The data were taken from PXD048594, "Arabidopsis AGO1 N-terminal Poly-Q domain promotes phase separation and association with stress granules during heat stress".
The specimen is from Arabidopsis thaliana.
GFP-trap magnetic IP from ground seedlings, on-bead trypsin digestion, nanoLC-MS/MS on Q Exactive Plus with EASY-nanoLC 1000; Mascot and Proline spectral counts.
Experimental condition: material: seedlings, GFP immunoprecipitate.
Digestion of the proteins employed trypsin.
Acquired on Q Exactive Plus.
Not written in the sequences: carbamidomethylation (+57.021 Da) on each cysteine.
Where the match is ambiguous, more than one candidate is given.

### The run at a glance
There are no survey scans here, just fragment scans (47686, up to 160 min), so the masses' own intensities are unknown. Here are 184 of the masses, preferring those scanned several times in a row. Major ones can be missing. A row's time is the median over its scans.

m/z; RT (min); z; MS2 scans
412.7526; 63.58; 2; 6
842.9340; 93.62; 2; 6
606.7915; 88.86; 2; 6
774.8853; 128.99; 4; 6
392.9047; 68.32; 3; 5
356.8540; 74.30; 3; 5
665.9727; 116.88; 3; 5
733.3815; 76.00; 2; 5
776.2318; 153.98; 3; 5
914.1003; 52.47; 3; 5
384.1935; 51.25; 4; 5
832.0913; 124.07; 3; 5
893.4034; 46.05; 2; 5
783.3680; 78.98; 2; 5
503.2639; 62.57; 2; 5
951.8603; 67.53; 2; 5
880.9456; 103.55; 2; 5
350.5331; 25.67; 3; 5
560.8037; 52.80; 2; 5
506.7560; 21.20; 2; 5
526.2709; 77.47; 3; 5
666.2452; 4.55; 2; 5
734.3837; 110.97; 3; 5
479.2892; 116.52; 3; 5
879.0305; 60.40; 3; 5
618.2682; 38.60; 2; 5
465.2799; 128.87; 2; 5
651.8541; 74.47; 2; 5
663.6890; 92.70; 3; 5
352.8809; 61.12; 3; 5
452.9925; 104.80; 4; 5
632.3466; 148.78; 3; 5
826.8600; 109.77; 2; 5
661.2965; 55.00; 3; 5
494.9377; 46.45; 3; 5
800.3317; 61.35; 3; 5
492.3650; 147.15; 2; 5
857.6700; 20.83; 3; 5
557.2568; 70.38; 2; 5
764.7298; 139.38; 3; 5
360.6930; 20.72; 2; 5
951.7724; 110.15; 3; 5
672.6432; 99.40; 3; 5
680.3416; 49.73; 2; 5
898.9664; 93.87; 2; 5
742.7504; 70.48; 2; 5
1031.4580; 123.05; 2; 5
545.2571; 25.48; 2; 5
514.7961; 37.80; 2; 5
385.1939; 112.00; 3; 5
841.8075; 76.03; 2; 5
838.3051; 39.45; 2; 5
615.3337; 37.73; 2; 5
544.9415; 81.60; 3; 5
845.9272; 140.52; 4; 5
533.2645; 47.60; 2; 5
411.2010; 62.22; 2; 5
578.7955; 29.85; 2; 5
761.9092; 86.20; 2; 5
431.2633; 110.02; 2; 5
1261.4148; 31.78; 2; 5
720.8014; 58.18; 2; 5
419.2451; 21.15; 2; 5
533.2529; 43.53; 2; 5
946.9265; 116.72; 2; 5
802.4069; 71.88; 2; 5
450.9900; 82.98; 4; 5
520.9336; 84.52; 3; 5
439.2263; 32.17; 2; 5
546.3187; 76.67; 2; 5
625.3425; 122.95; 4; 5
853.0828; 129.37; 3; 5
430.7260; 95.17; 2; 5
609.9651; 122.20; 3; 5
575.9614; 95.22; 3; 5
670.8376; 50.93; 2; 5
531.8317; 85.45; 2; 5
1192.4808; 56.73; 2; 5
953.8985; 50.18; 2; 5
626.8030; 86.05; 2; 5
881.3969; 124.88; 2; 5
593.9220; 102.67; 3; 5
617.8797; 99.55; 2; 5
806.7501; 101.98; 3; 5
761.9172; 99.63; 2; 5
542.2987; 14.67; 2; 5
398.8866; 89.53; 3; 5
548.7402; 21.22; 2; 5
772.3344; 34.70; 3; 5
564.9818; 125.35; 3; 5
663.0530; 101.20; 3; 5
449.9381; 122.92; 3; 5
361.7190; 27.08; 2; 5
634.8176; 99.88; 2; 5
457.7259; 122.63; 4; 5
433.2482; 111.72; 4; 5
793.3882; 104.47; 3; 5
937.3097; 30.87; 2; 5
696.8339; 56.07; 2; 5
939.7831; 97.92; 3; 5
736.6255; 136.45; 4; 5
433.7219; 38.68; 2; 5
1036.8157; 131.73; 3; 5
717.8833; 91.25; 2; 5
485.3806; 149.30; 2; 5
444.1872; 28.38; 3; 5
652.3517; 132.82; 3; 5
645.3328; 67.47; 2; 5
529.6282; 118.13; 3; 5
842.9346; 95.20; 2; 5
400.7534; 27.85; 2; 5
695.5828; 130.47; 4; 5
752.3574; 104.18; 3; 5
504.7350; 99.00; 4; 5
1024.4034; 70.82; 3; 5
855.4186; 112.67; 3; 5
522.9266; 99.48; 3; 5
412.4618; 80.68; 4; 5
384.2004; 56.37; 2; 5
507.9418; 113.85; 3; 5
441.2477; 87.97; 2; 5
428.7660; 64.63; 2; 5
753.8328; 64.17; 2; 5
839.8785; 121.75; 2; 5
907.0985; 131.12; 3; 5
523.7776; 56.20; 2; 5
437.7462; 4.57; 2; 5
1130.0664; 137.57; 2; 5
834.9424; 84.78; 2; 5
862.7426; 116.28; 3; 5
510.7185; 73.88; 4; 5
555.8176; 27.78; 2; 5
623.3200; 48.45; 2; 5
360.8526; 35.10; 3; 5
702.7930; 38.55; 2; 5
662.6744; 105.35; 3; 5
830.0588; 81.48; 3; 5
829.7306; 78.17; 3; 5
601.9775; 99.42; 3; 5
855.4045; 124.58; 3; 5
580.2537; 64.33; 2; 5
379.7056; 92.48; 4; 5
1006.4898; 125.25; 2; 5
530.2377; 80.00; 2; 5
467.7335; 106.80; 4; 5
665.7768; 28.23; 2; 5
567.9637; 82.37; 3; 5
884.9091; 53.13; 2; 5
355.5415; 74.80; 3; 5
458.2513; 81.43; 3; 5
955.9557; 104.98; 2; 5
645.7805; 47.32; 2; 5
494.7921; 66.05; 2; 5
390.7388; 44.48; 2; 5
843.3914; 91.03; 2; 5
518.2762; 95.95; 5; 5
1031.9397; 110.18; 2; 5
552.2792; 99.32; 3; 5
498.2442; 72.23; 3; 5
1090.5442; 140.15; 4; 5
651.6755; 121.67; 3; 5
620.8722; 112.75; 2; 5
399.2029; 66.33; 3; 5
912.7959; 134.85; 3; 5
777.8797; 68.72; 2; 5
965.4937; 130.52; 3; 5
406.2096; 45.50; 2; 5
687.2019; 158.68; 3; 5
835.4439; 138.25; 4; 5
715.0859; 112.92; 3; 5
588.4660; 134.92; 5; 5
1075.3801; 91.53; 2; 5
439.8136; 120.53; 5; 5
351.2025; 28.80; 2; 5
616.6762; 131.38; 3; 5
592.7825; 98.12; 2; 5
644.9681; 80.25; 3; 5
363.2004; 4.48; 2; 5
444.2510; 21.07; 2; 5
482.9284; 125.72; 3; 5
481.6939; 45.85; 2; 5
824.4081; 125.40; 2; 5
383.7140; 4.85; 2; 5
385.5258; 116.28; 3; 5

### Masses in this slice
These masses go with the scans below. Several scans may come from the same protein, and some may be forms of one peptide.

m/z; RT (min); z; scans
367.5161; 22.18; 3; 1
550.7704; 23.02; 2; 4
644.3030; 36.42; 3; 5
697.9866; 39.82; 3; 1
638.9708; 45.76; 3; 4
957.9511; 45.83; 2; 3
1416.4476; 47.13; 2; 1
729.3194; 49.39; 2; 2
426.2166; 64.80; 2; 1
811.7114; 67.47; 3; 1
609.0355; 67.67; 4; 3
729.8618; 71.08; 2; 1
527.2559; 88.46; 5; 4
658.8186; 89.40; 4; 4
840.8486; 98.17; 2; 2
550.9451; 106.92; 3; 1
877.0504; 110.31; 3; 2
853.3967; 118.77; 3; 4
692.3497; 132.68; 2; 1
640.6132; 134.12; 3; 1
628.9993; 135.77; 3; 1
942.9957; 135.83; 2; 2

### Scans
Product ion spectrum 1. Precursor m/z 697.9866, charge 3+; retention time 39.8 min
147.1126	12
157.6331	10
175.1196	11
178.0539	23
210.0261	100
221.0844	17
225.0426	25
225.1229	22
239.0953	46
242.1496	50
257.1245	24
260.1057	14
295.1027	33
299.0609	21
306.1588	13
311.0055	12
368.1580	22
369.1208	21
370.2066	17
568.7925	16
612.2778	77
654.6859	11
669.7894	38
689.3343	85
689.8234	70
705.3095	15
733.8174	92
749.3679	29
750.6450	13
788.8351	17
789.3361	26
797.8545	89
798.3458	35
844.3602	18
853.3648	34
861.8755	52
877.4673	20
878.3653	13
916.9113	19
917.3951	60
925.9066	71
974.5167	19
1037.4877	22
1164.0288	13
Peak labels:
y1	175.12
y2	306.16
y11^2+	612.28
y12^2+	669.79
y13^2+	705.31
y14^2+	733.82
y15^2+	797.85
y16^2+	861.88
y17^2+	925.91
b2	242.15
b3	370.21
y15-18^2+	788.84
y15-17^2+	789.34
y16-17^2+	853.36
y17-18^2+	916.91
y17-17^2+	917.40
b2-17	225.12
internal QQ	257.12
Peptide: LQQQQGADGSGSTNEREMR (confident)
Source protein: E3 ubiquitin-protein ligase UPL3 (UPL3, Q6WWW4)

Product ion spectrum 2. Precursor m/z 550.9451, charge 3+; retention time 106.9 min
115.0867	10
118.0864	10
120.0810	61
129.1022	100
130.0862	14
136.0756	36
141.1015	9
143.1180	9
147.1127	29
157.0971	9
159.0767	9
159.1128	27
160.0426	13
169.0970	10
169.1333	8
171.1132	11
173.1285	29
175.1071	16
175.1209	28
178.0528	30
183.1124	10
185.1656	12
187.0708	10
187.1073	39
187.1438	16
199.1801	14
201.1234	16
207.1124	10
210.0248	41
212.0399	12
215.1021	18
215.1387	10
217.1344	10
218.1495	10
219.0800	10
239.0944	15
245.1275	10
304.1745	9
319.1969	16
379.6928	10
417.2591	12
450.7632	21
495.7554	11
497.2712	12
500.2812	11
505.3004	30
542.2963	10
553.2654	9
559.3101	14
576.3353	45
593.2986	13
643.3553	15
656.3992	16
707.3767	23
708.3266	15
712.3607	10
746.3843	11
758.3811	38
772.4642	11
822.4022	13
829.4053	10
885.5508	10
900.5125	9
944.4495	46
Peak labels:
y1	147.11
y2	218.15
y3	319.20
y5	505.30
y6	576.34
y7	707.38
y8	822.40
b2	304.17
b3	417.26
b5	643.36
b6	758.38
b6^2+	379.69
b8	944.45
y1-18	129.10
y1-17	130.09
y2-17	201.12
y6-17	559.31
b13-18^2+	708.33
immonium F	120.08
Peptide: FRLPEDADMASVTAK (confident)
Source protein: 17.4 kDa class III heat shock protein (HSP17.4B, Q9SYG1)

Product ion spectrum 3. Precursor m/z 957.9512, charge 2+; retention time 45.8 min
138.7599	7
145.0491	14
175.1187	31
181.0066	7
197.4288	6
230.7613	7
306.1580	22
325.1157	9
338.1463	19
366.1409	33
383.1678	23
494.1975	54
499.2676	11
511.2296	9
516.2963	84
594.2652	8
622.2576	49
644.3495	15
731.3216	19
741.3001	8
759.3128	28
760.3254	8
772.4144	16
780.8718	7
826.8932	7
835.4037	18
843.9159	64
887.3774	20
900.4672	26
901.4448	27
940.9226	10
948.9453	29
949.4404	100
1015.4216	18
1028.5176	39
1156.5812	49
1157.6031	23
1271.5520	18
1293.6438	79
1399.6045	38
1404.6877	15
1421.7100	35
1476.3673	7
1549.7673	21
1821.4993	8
Peak labels:
y1	175.12
y2	306.16
y4	516.30
y5	644.35
y6	772.41
y7	900.47
y8	1028.52
y9	1156.58
y10	1293.64
y11	1421.71
y12	1549.77
y13^2+	843.92
b3	366.14
b4	494.20
b5	622.26
b6	759.31
b7	887.38
b8	1015.42
b10	1271.55
b11	1399.60
y4-17	499.27
y11-17	1404.69
y13-17^2+	835.40
b6-18	741.30
a3	338.15
a5	594.27
a6	731.32
prec-18^2+	948.95
prec-17^2+	949.44
Peptide: [Acetyl]-ADHQQHQQQQQPIMR (confident)
Source protein: Oleosin (At2g25890, O82308)

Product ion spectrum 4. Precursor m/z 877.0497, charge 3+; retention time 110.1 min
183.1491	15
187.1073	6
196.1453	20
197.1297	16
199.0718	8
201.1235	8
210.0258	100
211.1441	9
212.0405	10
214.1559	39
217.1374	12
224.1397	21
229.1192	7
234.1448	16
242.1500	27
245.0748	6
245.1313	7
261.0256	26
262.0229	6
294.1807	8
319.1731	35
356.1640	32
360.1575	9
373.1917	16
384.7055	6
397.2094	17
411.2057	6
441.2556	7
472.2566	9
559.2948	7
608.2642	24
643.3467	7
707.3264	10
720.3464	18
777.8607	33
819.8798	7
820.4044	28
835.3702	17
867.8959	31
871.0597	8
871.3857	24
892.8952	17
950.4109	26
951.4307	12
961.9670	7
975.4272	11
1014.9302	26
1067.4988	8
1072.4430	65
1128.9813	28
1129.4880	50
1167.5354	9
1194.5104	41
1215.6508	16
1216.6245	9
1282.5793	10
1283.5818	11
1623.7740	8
Peak labels:
y3	319.17
y6	608.26
y7	707.33
y8	820.40
y13	1283.58
y14^2+	720.35
y15^2+	777.86
y16^2+	835.37
y17^2+	892.90
y18^2+	950.41
y19^2+	1014.93
y20^2+	1072.44
y21^2+	1128.98
y22^2+	1194.51
b2	242.15
b3	373.19
b2-18	224.14
b3-17	356.16
a2	214.16
prec-18^3+	871.06
prec-17^3+	871.39
internal VS	187.11
internal LD-28	201.12
internal LM-28	217.14
internal LD	229.12
internal DE	245.07
internal LM	245.13
internal MLD	360.16
y21^2+ isotope	1129.49
Peptide: QLMLDEDDDDRFGGSDLVSSDGSR (confident)
Source protein: E3 ubiquitin-protein ligase UPL3 (UPL3, Q6WWW4)

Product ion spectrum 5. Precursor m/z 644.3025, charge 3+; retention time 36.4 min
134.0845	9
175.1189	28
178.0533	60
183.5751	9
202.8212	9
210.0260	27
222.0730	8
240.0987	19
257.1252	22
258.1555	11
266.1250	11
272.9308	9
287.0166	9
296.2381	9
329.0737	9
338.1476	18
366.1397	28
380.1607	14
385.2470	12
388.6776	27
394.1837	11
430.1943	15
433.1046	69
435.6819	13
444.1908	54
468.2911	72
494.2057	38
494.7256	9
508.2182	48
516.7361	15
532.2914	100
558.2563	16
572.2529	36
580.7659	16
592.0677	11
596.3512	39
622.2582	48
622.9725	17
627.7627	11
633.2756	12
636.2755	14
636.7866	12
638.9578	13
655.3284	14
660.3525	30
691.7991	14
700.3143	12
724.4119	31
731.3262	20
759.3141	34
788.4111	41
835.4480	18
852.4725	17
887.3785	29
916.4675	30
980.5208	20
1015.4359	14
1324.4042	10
Compared with scan 3, the neutral mass is about 16.00 Da heavier. Shared peaks include scan 3's b3, b4, b5, b6, b7, b8 and y1. Shifted by that mass: that scan's y4 to 532.29, y5 to 660.35, y6 to 788.41, y7 to 916.47.
Peak labels:
y1	175.12
y4	532.29
y5	660.35
y6	788.41
y7	916.47
y10^2+	655.33
b3	366.14
b3^2+	183.58
b4	494.21
b5	622.26
b6	759.31
b6^2+	380.16
b7	887.38
b7^2+	444.19
b8	1015.44
b8^2+	508.22
b9^2+	572.25
b10^2+	636.28
b11^2+	700.31
y2-64	258.16
y4-64	468.29
y5-64	596.35
y6-64	724.41
y7-64	852.47
b7-17^2+	435.68
b10-17^2+	627.76
b11-17^2+	691.80
a3	338.15
a6	731.33
prec-64^3+	622.97
internal QQ	257.13
internal HQ	266.13
internal HQQ	394.18
Peptide: [Acetyl]-ADHQQHQQQQQPIM[Oxidation]R (confident)
Source protein: Oleosin (At2g25890, O82308)

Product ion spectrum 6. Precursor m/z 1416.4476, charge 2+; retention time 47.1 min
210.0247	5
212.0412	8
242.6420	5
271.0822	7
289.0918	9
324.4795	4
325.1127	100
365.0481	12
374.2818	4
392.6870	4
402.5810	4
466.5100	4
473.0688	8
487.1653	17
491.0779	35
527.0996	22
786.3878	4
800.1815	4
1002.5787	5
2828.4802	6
Peak labels: nothing assigned
Peptide: unknown

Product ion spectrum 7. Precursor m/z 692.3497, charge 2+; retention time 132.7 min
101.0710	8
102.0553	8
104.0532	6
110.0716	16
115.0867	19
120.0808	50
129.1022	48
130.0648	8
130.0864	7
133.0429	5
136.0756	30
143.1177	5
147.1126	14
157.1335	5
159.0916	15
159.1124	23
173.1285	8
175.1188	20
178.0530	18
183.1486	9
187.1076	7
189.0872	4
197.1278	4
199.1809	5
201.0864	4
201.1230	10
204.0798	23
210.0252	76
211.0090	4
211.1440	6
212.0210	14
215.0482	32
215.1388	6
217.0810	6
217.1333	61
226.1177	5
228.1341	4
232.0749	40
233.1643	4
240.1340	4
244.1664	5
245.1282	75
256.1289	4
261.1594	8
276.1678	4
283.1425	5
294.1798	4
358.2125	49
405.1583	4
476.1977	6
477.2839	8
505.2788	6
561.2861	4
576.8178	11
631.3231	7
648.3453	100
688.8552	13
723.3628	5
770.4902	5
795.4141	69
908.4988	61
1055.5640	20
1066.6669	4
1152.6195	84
Peak labels:
y1	175.12
y2	276.17
y5	648.35
y6	795.41
y7	908.50
y8	1055.56
y9	1152.62
y9^2+	576.82
b2	232.07
b4	476.20
y5-17	631.32
a2	204.08
internal PF-28	217.13
internal FL-28	233.16
internal PF	245.13
internal FL	261.16
internal PFL	358.21
internal CPF	405.16
internal PFLF	505.28
immonium Q	101.07
immonium F	120.08
immonium C(cam)	133.04
Peptide: ACPFLFPFQTR (confident)
Source protein: E3 ubiquitin-protein ligase UPL3 (UPL3, Q6WWW4)

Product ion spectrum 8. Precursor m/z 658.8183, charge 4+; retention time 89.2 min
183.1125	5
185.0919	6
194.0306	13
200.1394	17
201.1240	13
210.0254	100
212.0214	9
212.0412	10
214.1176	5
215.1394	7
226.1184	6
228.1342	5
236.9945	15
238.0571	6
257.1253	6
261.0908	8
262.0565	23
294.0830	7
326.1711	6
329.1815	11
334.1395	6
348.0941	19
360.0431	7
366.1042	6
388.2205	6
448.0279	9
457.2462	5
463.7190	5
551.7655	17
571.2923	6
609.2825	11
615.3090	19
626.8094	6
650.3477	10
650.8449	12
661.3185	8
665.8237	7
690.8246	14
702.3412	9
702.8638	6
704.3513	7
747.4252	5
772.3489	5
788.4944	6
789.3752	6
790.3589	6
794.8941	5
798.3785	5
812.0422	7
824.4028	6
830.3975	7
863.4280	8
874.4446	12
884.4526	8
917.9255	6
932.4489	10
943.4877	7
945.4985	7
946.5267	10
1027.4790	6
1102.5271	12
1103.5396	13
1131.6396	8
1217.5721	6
Peak labels:
y2	257.13
y6	661.32
y7	789.38
y8^2+	463.72
y9	1027.48
y12^2+	690.82
y14^2+	798.38
b2	200.14
b3	329.18
b11^2+	626.81
b16^3+	615.31
y7-17	772.35
b2-17	183.11
b14-17^2+	794.89
Peptide: AKELGHYTHSQPQQTHQTTTTTH (fairly confident)
Source protein: Oleosin (At2g25890, O82308)

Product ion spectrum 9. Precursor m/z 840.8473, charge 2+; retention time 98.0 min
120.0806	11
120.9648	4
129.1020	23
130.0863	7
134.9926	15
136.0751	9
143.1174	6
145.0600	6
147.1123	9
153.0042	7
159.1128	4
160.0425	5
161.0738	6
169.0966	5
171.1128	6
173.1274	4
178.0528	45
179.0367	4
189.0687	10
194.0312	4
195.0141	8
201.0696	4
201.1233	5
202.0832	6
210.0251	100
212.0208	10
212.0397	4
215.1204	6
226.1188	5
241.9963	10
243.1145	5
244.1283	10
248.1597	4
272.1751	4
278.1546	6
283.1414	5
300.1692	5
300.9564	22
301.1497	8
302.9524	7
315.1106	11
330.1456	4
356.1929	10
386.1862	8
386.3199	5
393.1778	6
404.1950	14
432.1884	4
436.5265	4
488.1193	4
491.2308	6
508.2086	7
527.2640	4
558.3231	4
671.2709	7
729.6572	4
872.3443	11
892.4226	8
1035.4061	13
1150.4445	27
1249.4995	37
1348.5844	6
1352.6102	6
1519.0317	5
Peak labels:
y1	147.11
y2	278.15
y3	393.18
y4	508.21
y5	671.27
y7	872.34
y8	1035.41
y9	1150.44
y10	1249.50
y11	1348.58
b2	189.07
b5	432.19
y1-18	129.10
y1-17	130.09
b4-18	315.11
a2	161.07
a5	404.20
internal SGV-18	226.12
internal SGV	244.13
immonium Y	136.08
Peptide: GMSGVVDYSNYDDMK (confident)
Source protein: Serine/arginine-rich splicing factor SR30 (SR30, Q9XFR5)

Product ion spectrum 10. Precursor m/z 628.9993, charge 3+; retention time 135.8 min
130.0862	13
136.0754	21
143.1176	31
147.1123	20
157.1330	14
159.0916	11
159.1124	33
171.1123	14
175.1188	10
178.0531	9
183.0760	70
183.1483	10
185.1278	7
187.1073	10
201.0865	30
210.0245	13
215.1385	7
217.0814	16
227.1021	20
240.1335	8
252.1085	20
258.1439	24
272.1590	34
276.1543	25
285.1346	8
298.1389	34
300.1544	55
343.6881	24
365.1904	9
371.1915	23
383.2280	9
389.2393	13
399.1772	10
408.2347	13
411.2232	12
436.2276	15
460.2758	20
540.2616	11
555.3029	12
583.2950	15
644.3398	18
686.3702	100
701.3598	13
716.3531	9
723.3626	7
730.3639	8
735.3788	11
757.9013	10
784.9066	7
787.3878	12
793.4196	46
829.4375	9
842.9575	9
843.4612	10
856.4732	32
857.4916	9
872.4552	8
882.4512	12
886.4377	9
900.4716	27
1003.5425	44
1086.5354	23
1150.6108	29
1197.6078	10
Peak labels:
y1	147.11
y2	276.15
y3	389.24
y4	460.28
y6	686.37
y6^2+	343.69
y8	856.47
y9	1003.54
y10	1150.61
y11^2+	644.34
y12^2+	701.36
y13^2+	757.90
y14^2+	793.42
y15^2+	842.96
b2	201.09
b3	300.15
b4	371.19
b7	735.38
b8	882.45
b10	1086.54
y1-17	130.09
y2-18	258.14
y14-17^2+	784.91
b2-18	183.08
a3	272.16
internal AV-28	143.12
internal AI-28	157.13
internal AV	171.11
internal AI	185.13
internal PE	227.10
internal NH	252.11
internal HF	285.13
internal PEA	298.14
internal INH	365.19
internal NHF	399.18
internal LPEA	411.22
internal AINH	436.23
internal PEAIE	540.26
y15^2+ isotope	843.46
Peptide: [Acetyl]-SAVAINHFFGLPEAIEK (confident)
Source protein: 17.4 kDa class III heat shock protein (HSP17.4B, Q9SYG1)

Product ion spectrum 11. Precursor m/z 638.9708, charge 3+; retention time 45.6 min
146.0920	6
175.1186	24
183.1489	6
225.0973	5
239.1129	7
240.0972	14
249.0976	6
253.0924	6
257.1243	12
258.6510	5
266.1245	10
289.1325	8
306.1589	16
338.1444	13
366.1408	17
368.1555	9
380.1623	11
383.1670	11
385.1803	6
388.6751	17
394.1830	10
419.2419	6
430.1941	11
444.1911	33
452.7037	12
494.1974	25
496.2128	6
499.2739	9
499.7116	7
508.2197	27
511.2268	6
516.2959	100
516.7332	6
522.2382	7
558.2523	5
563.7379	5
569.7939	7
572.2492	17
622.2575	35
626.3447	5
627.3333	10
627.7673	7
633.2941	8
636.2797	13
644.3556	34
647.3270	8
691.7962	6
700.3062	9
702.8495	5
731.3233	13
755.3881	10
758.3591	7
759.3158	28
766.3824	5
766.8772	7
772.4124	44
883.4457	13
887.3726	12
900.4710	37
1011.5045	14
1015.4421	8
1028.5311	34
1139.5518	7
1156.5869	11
Same neutral mass as scan 3, in a different charge state and at about the same time. The peaks in common include that scan's y1, y2, y4, y5, y6, y7, y8 and y9.
Peak labels:
y1	175.12
y2	306.16
y3	419.24
y4	516.30
y4^2+	258.65
y5	644.36
y6	772.41
y7	900.47
y8	1028.53
y9	1156.59
y10^2+	647.33
b3	366.14
b4	494.20
b5	622.26
b6	759.32
b6^2+	380.16
b7	887.37
b7^2+	444.19
b8	1015.44
b8^2+	508.22
b9^2+	572.25
b10^2+	636.28
b11^2+	700.31
y2-17	289.13
y4-17	499.27
y5-17	627.33
y6-17	755.39
y7-17	883.45
y8-17	1011.50
y9-17	1139.55
y11-17^2+	702.85
y12-17^2+	766.88
b8-17^2+	499.71
b9-17^2+	563.74
b10-17^2+	627.77
b11-17^2+	691.80
a3	338.14
a6	731.32
prec-17^3+	633.29
internal DH-28	225.10
internal DH	253.09
internal QQ	257.12
internal HQ	266.12
internal QQQ	385.18
internal HQQ	394.18
internal QQHQ	522.24
Peptide: [Acetyl]-ADHQQHQQQQQPIMR (confident)
Source protein: Oleosin (At2g25890, O82308)

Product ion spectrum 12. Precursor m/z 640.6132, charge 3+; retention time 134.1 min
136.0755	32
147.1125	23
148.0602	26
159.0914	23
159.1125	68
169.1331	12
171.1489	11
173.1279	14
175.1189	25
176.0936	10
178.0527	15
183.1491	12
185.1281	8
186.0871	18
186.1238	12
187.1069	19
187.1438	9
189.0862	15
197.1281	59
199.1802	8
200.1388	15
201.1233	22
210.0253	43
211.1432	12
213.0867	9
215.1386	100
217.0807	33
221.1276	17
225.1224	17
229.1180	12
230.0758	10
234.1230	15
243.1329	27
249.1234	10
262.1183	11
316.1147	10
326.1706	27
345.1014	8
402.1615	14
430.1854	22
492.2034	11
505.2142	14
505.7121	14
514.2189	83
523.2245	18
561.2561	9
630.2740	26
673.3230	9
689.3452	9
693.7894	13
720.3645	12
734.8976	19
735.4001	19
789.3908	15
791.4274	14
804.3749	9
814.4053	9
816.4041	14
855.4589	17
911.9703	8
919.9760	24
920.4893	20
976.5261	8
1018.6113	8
Peak labels: nothing assigned
Peptide: not identified

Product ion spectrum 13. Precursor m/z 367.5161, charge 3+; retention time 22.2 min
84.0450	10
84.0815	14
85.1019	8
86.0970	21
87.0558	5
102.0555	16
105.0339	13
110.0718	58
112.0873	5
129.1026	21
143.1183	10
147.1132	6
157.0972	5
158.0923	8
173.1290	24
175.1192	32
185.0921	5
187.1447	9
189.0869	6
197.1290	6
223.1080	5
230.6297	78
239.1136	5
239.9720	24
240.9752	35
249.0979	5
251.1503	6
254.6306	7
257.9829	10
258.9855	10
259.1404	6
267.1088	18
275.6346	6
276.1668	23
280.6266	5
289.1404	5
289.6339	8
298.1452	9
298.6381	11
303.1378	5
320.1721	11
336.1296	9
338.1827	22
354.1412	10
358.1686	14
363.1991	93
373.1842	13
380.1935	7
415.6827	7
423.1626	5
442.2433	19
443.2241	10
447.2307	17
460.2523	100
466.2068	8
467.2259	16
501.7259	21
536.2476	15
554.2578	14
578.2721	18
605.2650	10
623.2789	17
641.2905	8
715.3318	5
Peak labels:
y1	175.12
y2	276.17
y3	363.20
y4	460.25
y4^2+	230.63
b3	338.18
b4	467.23
b5	554.26
b6	641.29
y1-17	158.09
y2-17	259.14
y4-18	442.24
y4-17	443.22
b3-18	320.17
b5-18	536.25
b6-18	623.28
a2	173.13
internal SP-28	157.10
internal SP	185.09
internal ST	189.09
internal HE-28	239.11
internal HE-18	249.10
internal LH	251.15
internal HE	267.11
internal HES-18	336.13
internal HES	354.14
internal LHE	380.19
immonium E-18	84.05
immonium L/I	86.10
immonium E	102.06
immonium H	110.07
immonium R-17	112.09
Peptide: SLHESSPSTR (confident)
Source protein: Oleosin (At2g25890, O82308)

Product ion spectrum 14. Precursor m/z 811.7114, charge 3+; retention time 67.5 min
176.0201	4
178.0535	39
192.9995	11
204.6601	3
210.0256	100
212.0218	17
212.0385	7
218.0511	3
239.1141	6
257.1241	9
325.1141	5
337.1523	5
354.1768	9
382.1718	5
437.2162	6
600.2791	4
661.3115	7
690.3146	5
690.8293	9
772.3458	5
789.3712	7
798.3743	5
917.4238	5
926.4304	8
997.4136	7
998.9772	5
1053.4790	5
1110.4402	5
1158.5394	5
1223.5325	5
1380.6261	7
Compared with scan 8, this peptide measures about 199.13 Da lighter. Recurring here: scan 8's y2, y6, y7, y12^2+ and y14^2+.
Peak labels:
y2	257.12
y6	661.31
y7	789.37
y8	926.43
y12	1380.63
y12^2+	690.83
y14^2+	798.37
y16^2+	917.42
y17^2+	998.98
b4	437.22
b5	600.28
b9	1053.48
y2-18	239.11
y7-17	772.35
internal QPQ	354.18
Peptide: ELGHYTHSQPQQTHQTTTTTH (fairly confident)
Source protein: Oleosin (At2g25890, O82308)

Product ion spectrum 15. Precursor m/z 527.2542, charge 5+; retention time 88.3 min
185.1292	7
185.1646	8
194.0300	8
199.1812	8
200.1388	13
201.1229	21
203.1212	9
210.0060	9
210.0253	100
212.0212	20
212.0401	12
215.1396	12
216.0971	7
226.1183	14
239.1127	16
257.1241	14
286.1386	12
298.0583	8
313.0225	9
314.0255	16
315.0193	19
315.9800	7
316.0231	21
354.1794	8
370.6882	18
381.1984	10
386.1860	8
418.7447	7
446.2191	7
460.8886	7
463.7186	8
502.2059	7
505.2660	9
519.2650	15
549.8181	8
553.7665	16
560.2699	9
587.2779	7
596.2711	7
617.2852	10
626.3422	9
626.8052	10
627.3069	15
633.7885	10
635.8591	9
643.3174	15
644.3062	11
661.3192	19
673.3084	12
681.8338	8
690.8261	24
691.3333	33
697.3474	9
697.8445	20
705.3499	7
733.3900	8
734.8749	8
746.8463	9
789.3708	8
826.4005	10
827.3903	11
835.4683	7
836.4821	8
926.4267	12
Same neutral mass as scan 8, in a different charge state. The peaks in common include scan 8's b2, b11^2+, y2, y6, y7, y8^2+ and y12^2+.
Peak labels:
y2	257.12
y5	560.27
y6	661.32
y7	789.37
y8	926.43
y8^2+	463.72
y12^2+	690.83
y12^3+	460.89
b2	200.14
b9^2+	519.27
b11^2+	626.81
b22^3+	826.40
y2-18	239.11
y7-18^2+	386.19
y11-17^2+	633.79
b10-18^2+	553.77
internal QPQ	354.18
b11^2+ isotope	627.31
y12^2+ isotope	691.33
Peptide: AKELGHYTHSQPQQTHQTTTTTH (fairly confident)
Source protein: Oleosin (At2g25890, O82308)

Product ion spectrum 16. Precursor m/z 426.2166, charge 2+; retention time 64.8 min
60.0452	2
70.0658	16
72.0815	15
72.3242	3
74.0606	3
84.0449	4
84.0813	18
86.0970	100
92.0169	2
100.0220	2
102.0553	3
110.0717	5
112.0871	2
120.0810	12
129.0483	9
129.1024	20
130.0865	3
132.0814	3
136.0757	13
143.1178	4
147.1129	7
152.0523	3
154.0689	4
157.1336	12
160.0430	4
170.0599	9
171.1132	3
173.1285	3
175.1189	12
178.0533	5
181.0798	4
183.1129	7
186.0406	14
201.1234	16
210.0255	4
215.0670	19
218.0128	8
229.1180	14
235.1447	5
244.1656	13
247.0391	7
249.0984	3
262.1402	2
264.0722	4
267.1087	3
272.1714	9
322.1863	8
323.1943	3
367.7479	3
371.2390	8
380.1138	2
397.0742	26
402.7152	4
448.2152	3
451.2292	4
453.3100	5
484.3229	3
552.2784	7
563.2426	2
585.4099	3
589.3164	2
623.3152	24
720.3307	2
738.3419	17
Peak labels:
y1	175.12
y2	322.19
y3	451.23
y4	552.28
y5	623.32
y6	738.34
b2	229.12
y6-18	720.33
a2	201.12
immonium T	74.06
immonium E-18	84.04
immonium L/I	86.10
immonium E	102.06
immonium R-17	112.09
immonium F	120.08
Peptide: LDATEFR (confident)
Source protein: Serine/arginine-rich splicing factor SR30 (SR30, Q9XFR5)

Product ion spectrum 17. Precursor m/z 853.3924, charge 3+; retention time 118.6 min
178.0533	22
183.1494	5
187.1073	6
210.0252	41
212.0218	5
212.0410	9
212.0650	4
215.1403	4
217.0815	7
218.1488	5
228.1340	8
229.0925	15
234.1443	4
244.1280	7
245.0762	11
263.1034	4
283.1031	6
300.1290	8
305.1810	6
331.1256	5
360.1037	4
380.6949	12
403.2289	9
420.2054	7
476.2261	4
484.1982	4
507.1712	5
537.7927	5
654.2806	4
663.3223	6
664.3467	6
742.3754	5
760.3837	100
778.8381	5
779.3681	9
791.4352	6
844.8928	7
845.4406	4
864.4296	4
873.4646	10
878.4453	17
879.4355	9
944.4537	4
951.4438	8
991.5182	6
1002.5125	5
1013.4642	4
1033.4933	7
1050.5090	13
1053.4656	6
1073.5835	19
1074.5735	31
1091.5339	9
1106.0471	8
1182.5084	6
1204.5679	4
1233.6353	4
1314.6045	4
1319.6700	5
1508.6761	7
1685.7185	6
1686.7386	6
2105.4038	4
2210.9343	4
Peak labels:
y2	234.14
y3	305.18
y4	420.21
y7	663.32
y8	760.38
y8^2+	380.69
y9	873.46
y10	1002.51
y14	1508.68
b2	229.09
b3	300.13
b9	951.44
b9^2+	476.23
b10	1050.51
b14^2+	778.84
b15	1685.72
y8-18	742.38
y16-18^2+	844.89
b2-17	212.07
b3-17	283.10
b10-17	1033.49
internal DE-28	217.08
internal SGV	244.13
internal DE	245.08
internal FD	263.10
internal DED	360.10
internal FDED	507.17
Peptide: NNAGFPHNVVFDEDEIPSGVDASK (fairly confident)
Source protein: Plastocyanin minor isoform, chloroplastic (PETE, P11490)

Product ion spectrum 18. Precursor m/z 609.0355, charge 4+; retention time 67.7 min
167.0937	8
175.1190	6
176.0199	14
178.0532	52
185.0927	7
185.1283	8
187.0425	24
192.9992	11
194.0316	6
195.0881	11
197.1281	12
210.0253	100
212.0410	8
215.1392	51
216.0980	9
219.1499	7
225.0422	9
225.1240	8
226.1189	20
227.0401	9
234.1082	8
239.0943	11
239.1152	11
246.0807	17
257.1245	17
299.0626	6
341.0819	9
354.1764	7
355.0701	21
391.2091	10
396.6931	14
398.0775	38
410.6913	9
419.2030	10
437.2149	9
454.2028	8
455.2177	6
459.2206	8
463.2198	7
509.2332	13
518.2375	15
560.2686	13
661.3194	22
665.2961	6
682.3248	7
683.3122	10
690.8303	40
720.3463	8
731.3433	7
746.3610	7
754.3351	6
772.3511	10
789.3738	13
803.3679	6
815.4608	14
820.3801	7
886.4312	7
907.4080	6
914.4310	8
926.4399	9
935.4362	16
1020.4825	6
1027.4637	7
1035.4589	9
Same neutral mass as scan 14, in a different charge state and at about the same time. Shared peaks include scan 14's b4, y2, y6, y7, y8 and y12^2+.
Peak labels:
y2	257.12
y4	459.22
y5	560.27
y6	661.32
y7	789.37
y8	926.44
y12^2+	690.83
b4	437.21
y2-18	239.12
y7-17	772.35
y12-17^2+	682.32
b2-18	225.12
b4-18	419.20
b6-18	683.31
b7-18	820.38
b7-18^2+	410.69
b8-18	907.41
b8-18^2+	454.20
b9-18	1035.46
b9-18^2+	518.24
a2	215.14
internal QPQ	354.18
internal PQQTHQ	720.35
Peptide: ELGHYTHSQPQQTHQTTTTTH (confident)
Source protein: Oleosin (At2g25890, O82308)

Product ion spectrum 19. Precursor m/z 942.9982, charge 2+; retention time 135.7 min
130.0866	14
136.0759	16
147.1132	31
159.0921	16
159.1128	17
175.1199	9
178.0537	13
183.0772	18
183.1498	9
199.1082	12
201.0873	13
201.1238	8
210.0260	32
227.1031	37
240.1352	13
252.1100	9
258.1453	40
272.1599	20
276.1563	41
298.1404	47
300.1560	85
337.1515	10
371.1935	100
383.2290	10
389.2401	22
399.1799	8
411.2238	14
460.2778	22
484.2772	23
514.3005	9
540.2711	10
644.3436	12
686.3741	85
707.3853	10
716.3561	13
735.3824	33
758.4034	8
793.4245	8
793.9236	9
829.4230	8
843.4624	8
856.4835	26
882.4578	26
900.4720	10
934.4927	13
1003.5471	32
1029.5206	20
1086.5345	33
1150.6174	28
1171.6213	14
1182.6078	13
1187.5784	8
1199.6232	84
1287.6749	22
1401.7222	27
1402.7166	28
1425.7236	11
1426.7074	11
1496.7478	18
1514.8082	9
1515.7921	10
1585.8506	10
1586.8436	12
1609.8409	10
The same neutral mass as scan 10, at another charge and at about the same time. Shared peaks include scan 10's y3, y4, y6, y8, y9, y10, y11^2+ and y14^2+.
Peak labels:
y1	147.11
y2	276.16
y3	389.24
y4	460.28
y6	686.37
y8	856.48
y9	1003.55
y10	1150.62
y11	1287.67
y11^2+	644.34
y12	1401.72
y13	1514.81
y14	1585.85
y14^2+	793.42
b2	201.09
b3	300.16
b4	371.19
b5	484.28
b7	735.38
b8	882.46
b9	1029.52
b10	1086.53
b11	1199.62
b13	1425.72
b14	1496.75
b15	1609.84
y1-17	130.09
y2-18	258.15
b2-18	183.08
b11-17	1182.61
a3	272.16
a7	707.39
a11	1171.62
prec-17^2+	934.49
internal PE-28	199.11
internal PE	227.10
internal NH	252.11
internal PEA	298.14
internal NHF	399.18
internal LPEA	411.22
internal PEAIE	540.27
y14^2+ isotope	793.92
y12 isotope	1402.72
y14 isotope	1586.84
Peptide: [Acetyl]-SAVAINHFFGLPEAIEK (confident)
Source protein: 17.4 kDa class III heat shock protein (HSP17.4B, Q9SYG1)

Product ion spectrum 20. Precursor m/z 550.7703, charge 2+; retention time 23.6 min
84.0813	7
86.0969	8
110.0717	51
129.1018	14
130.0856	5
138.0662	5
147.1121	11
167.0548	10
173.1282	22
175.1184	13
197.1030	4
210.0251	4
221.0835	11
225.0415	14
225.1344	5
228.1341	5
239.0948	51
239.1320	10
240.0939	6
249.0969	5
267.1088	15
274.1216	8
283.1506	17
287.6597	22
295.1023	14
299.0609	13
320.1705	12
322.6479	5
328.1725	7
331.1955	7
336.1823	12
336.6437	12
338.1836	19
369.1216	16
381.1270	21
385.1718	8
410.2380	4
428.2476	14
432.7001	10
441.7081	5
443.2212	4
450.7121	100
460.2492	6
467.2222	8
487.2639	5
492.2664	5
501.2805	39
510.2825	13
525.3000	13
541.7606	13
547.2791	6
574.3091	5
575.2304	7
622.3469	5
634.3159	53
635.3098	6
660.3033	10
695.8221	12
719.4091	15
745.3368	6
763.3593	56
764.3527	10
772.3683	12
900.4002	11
The same neutral mass as scan 13, at another charge. Recurring here: that scan's b3, b4, y1 and y4.
Peak labels:
y1	175.12
y4	460.25
y5	547.28
y6	634.32
y7	763.36
y8	900.40
y8^2+	450.71
b3	338.18
b4	467.22
y4-17	443.22
y7-18	745.34
y8-18^2+	441.71
b3-18	320.17
a2	173.13
prec-18^2+	541.76
internal HE-18	249.10
internal HE	267.11
immonium L/I	86.10
immonium H	110.07
Peptide: SLHESSPSTR (confident)
Source protein: Oleosin (At2g25890, O82308)

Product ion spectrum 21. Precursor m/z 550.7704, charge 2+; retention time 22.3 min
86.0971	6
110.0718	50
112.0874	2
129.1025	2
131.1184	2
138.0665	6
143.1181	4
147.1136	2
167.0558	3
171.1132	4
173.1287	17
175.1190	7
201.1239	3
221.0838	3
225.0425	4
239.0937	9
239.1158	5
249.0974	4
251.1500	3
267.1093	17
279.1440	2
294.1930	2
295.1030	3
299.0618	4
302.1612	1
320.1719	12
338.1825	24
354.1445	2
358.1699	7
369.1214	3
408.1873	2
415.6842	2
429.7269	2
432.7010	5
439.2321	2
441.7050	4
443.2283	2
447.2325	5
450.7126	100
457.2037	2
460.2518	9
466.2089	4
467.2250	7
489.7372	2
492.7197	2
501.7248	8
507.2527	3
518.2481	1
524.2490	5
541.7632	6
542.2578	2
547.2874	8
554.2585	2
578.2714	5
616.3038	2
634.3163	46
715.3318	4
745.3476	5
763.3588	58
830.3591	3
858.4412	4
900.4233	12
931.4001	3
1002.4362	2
Same precursor as scan 20. Shared peaks include that scan's b3, b4, y1, y4, y5, y6, y7 and y8^2+.
Peak labels:
y1	175.12
y4	460.25
y5	547.29
y6	634.32
y7	763.36
y8	900.42
y8^2+	450.71
y9^2+	507.25
b2	201.12
b3	338.18
b4	467.23
b5	554.26
y4-17	443.23
y6-18	616.30
y7-18	745.35
y8-18^2+	441.71
b3-18	320.17
a2	173.13
a4	439.23
prec-18^2+	541.76
prec-17^2+	542.26
internal HE-28	239.12
internal HE-18	249.10
internal LH	251.15
internal HE	267.11
immonium L/I	86.10
immonium H	110.07
immonium R-17	112.09
Peptide: SLHESSPSTR (confident)
Source protein: Oleosin (At2g25890, O82308)
Probable second peptide in the scan: VATDHMGQSR, charge 2, m/z 551.26; its peaks: b2 171.11, y4 447.23, b5 524.25, y5 578.27, y6 715.33, y7 830.36, y8 931.40

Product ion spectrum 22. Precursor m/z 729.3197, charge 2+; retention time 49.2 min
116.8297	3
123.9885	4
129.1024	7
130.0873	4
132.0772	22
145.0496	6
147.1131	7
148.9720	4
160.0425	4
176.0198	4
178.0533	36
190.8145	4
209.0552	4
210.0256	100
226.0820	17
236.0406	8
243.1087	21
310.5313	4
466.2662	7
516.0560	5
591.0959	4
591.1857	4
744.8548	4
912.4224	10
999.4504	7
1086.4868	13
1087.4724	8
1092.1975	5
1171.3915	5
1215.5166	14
Peak labels:
y1	147.11
y4	466.27
y8	912.42
y9	999.45
y10	1086.49
y11	1215.52
b2	243.11
y1-18	129.10
y1-17	130.09
b2-17	226.08
Peptide: NQESSSNNMTFAK (confident)
Source protein: Beta-amylase 3, chloroplastic (BAM3, O23553)

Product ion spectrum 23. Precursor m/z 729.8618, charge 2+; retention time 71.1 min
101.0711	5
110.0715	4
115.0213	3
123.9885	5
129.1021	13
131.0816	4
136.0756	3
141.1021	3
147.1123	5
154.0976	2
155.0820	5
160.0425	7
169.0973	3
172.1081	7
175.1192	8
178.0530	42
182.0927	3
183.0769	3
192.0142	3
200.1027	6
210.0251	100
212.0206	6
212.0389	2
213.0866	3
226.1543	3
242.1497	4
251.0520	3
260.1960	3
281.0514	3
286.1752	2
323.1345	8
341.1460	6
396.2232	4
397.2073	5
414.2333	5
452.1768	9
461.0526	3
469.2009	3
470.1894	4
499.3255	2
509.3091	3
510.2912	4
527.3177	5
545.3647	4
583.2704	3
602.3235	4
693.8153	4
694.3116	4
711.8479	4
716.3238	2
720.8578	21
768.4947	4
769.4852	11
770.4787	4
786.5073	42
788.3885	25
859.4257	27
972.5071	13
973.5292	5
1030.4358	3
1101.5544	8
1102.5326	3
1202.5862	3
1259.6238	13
Peak labels:
y1	175.12
y5	602.32
y7	788.39
y8	859.43
y9	972.51
y10	1101.55
y11	1202.59
y12	1259.62
b2	200.10
b2-18	182.09
b2-17	183.08
b4-17	341.15
b5-18	469.20
b5-17	470.19
b6-17	583.27
a1	101.07
a2	172.11
prec-18^2+	720.86
internal LAG	242.15
Peptide: QAGTELAGENALER (confident)
Source protein: Beta-amylase 3, chloroplastic (BAM3, O23553)

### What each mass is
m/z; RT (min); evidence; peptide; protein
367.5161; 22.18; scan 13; SLHESSPSTR; Oleosin (O82308)
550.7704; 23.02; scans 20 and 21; SLHESSPSTR; Oleosin (O82308)
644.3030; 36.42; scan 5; [Acetyl]-ADHQQHQQQQQPIM[Oxidation]R; Oleosin (O82308)
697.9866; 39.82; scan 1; LQQQQGADGSGSTNEREMR; UPL3
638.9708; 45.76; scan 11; [Acetyl]-ADHQQHQQQQQPIMR; Oleosin (O82308)
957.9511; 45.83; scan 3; [Acetyl]-ADHQQHQQQQQPIMR; Oleosin (O82308)
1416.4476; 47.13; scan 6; no label; -
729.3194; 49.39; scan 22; NQESSSNNMTFAK; BAM3
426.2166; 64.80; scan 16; LDATEFR; SR30
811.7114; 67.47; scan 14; ELGHYTHSQPQQTHQTTTTTH; Oleosin (O82308)
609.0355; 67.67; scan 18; ELGHYTHSQPQQTHQTTTTTH; Oleosin (O82308)
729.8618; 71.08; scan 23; QAGTELAGENALER; BAM3
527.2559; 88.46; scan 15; AKELGHYTHSQPQQTHQTTTTTH; Oleosin (O82308)
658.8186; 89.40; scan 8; AKELGHYTHSQPQQTHQTTTTTH; Oleosin (O82308)
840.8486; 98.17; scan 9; GMSGVVDYSNYDDMK; SR30
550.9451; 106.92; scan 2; FRLPEDADMASVTAK; HSP17.4B
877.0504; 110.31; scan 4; QLMLDEDDDDRFGGSDLVSSDGSR; UPL3
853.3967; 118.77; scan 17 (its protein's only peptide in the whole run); NNAGFPHNVVFDEDEIPSGVDASK; PETE (rests on one peptide)
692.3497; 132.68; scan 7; ACPFLFPFQTR; UPL3
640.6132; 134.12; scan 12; no label; -
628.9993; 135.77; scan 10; [Acetyl]-SAVAINHFFGLPEAIEK; HSP17.4B
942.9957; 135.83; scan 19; [Acetyl]-SAVAINHFFGLPEAIEK; HSP17.4B

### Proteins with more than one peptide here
- Scans 1, 4 and 7: 3 peptides of E3 ubiquitin-protein ligase UPL3 (UPL3, Q6WWW4). These scans cover residues 1239-1262, 1418-1428 and 1446-1464 of its 1888 residues.
- Scans 2, 10 and 19: 2 peptides of 17.4 kDa class III heat shock protein (HSP17.4B, Q9SYG1). These scans cover residues 2-18 and 113-127 of its 155 residues.
- Scans 3, 5, 8, 11, 13, 14, 15, 18, 20 and 21: 4 peptides of Oleosin (At2g25890, O82308). These scans cover residues 27-51 and 152-174 of its 174 residues.
- Scans 9 and 16: 2 peptides of Serine/arginine-rich splicing factor SR30 (SR30, Q9XFR5). These scans cover residues 146-160 and 166-172 of its 268 residues.
- Scans 22 and 23: 2 peptides of Beta-amylase 3, chloroplastic (BAM3, O23553). These scans cover residues 22-34 and 448-461 of its 548 residues.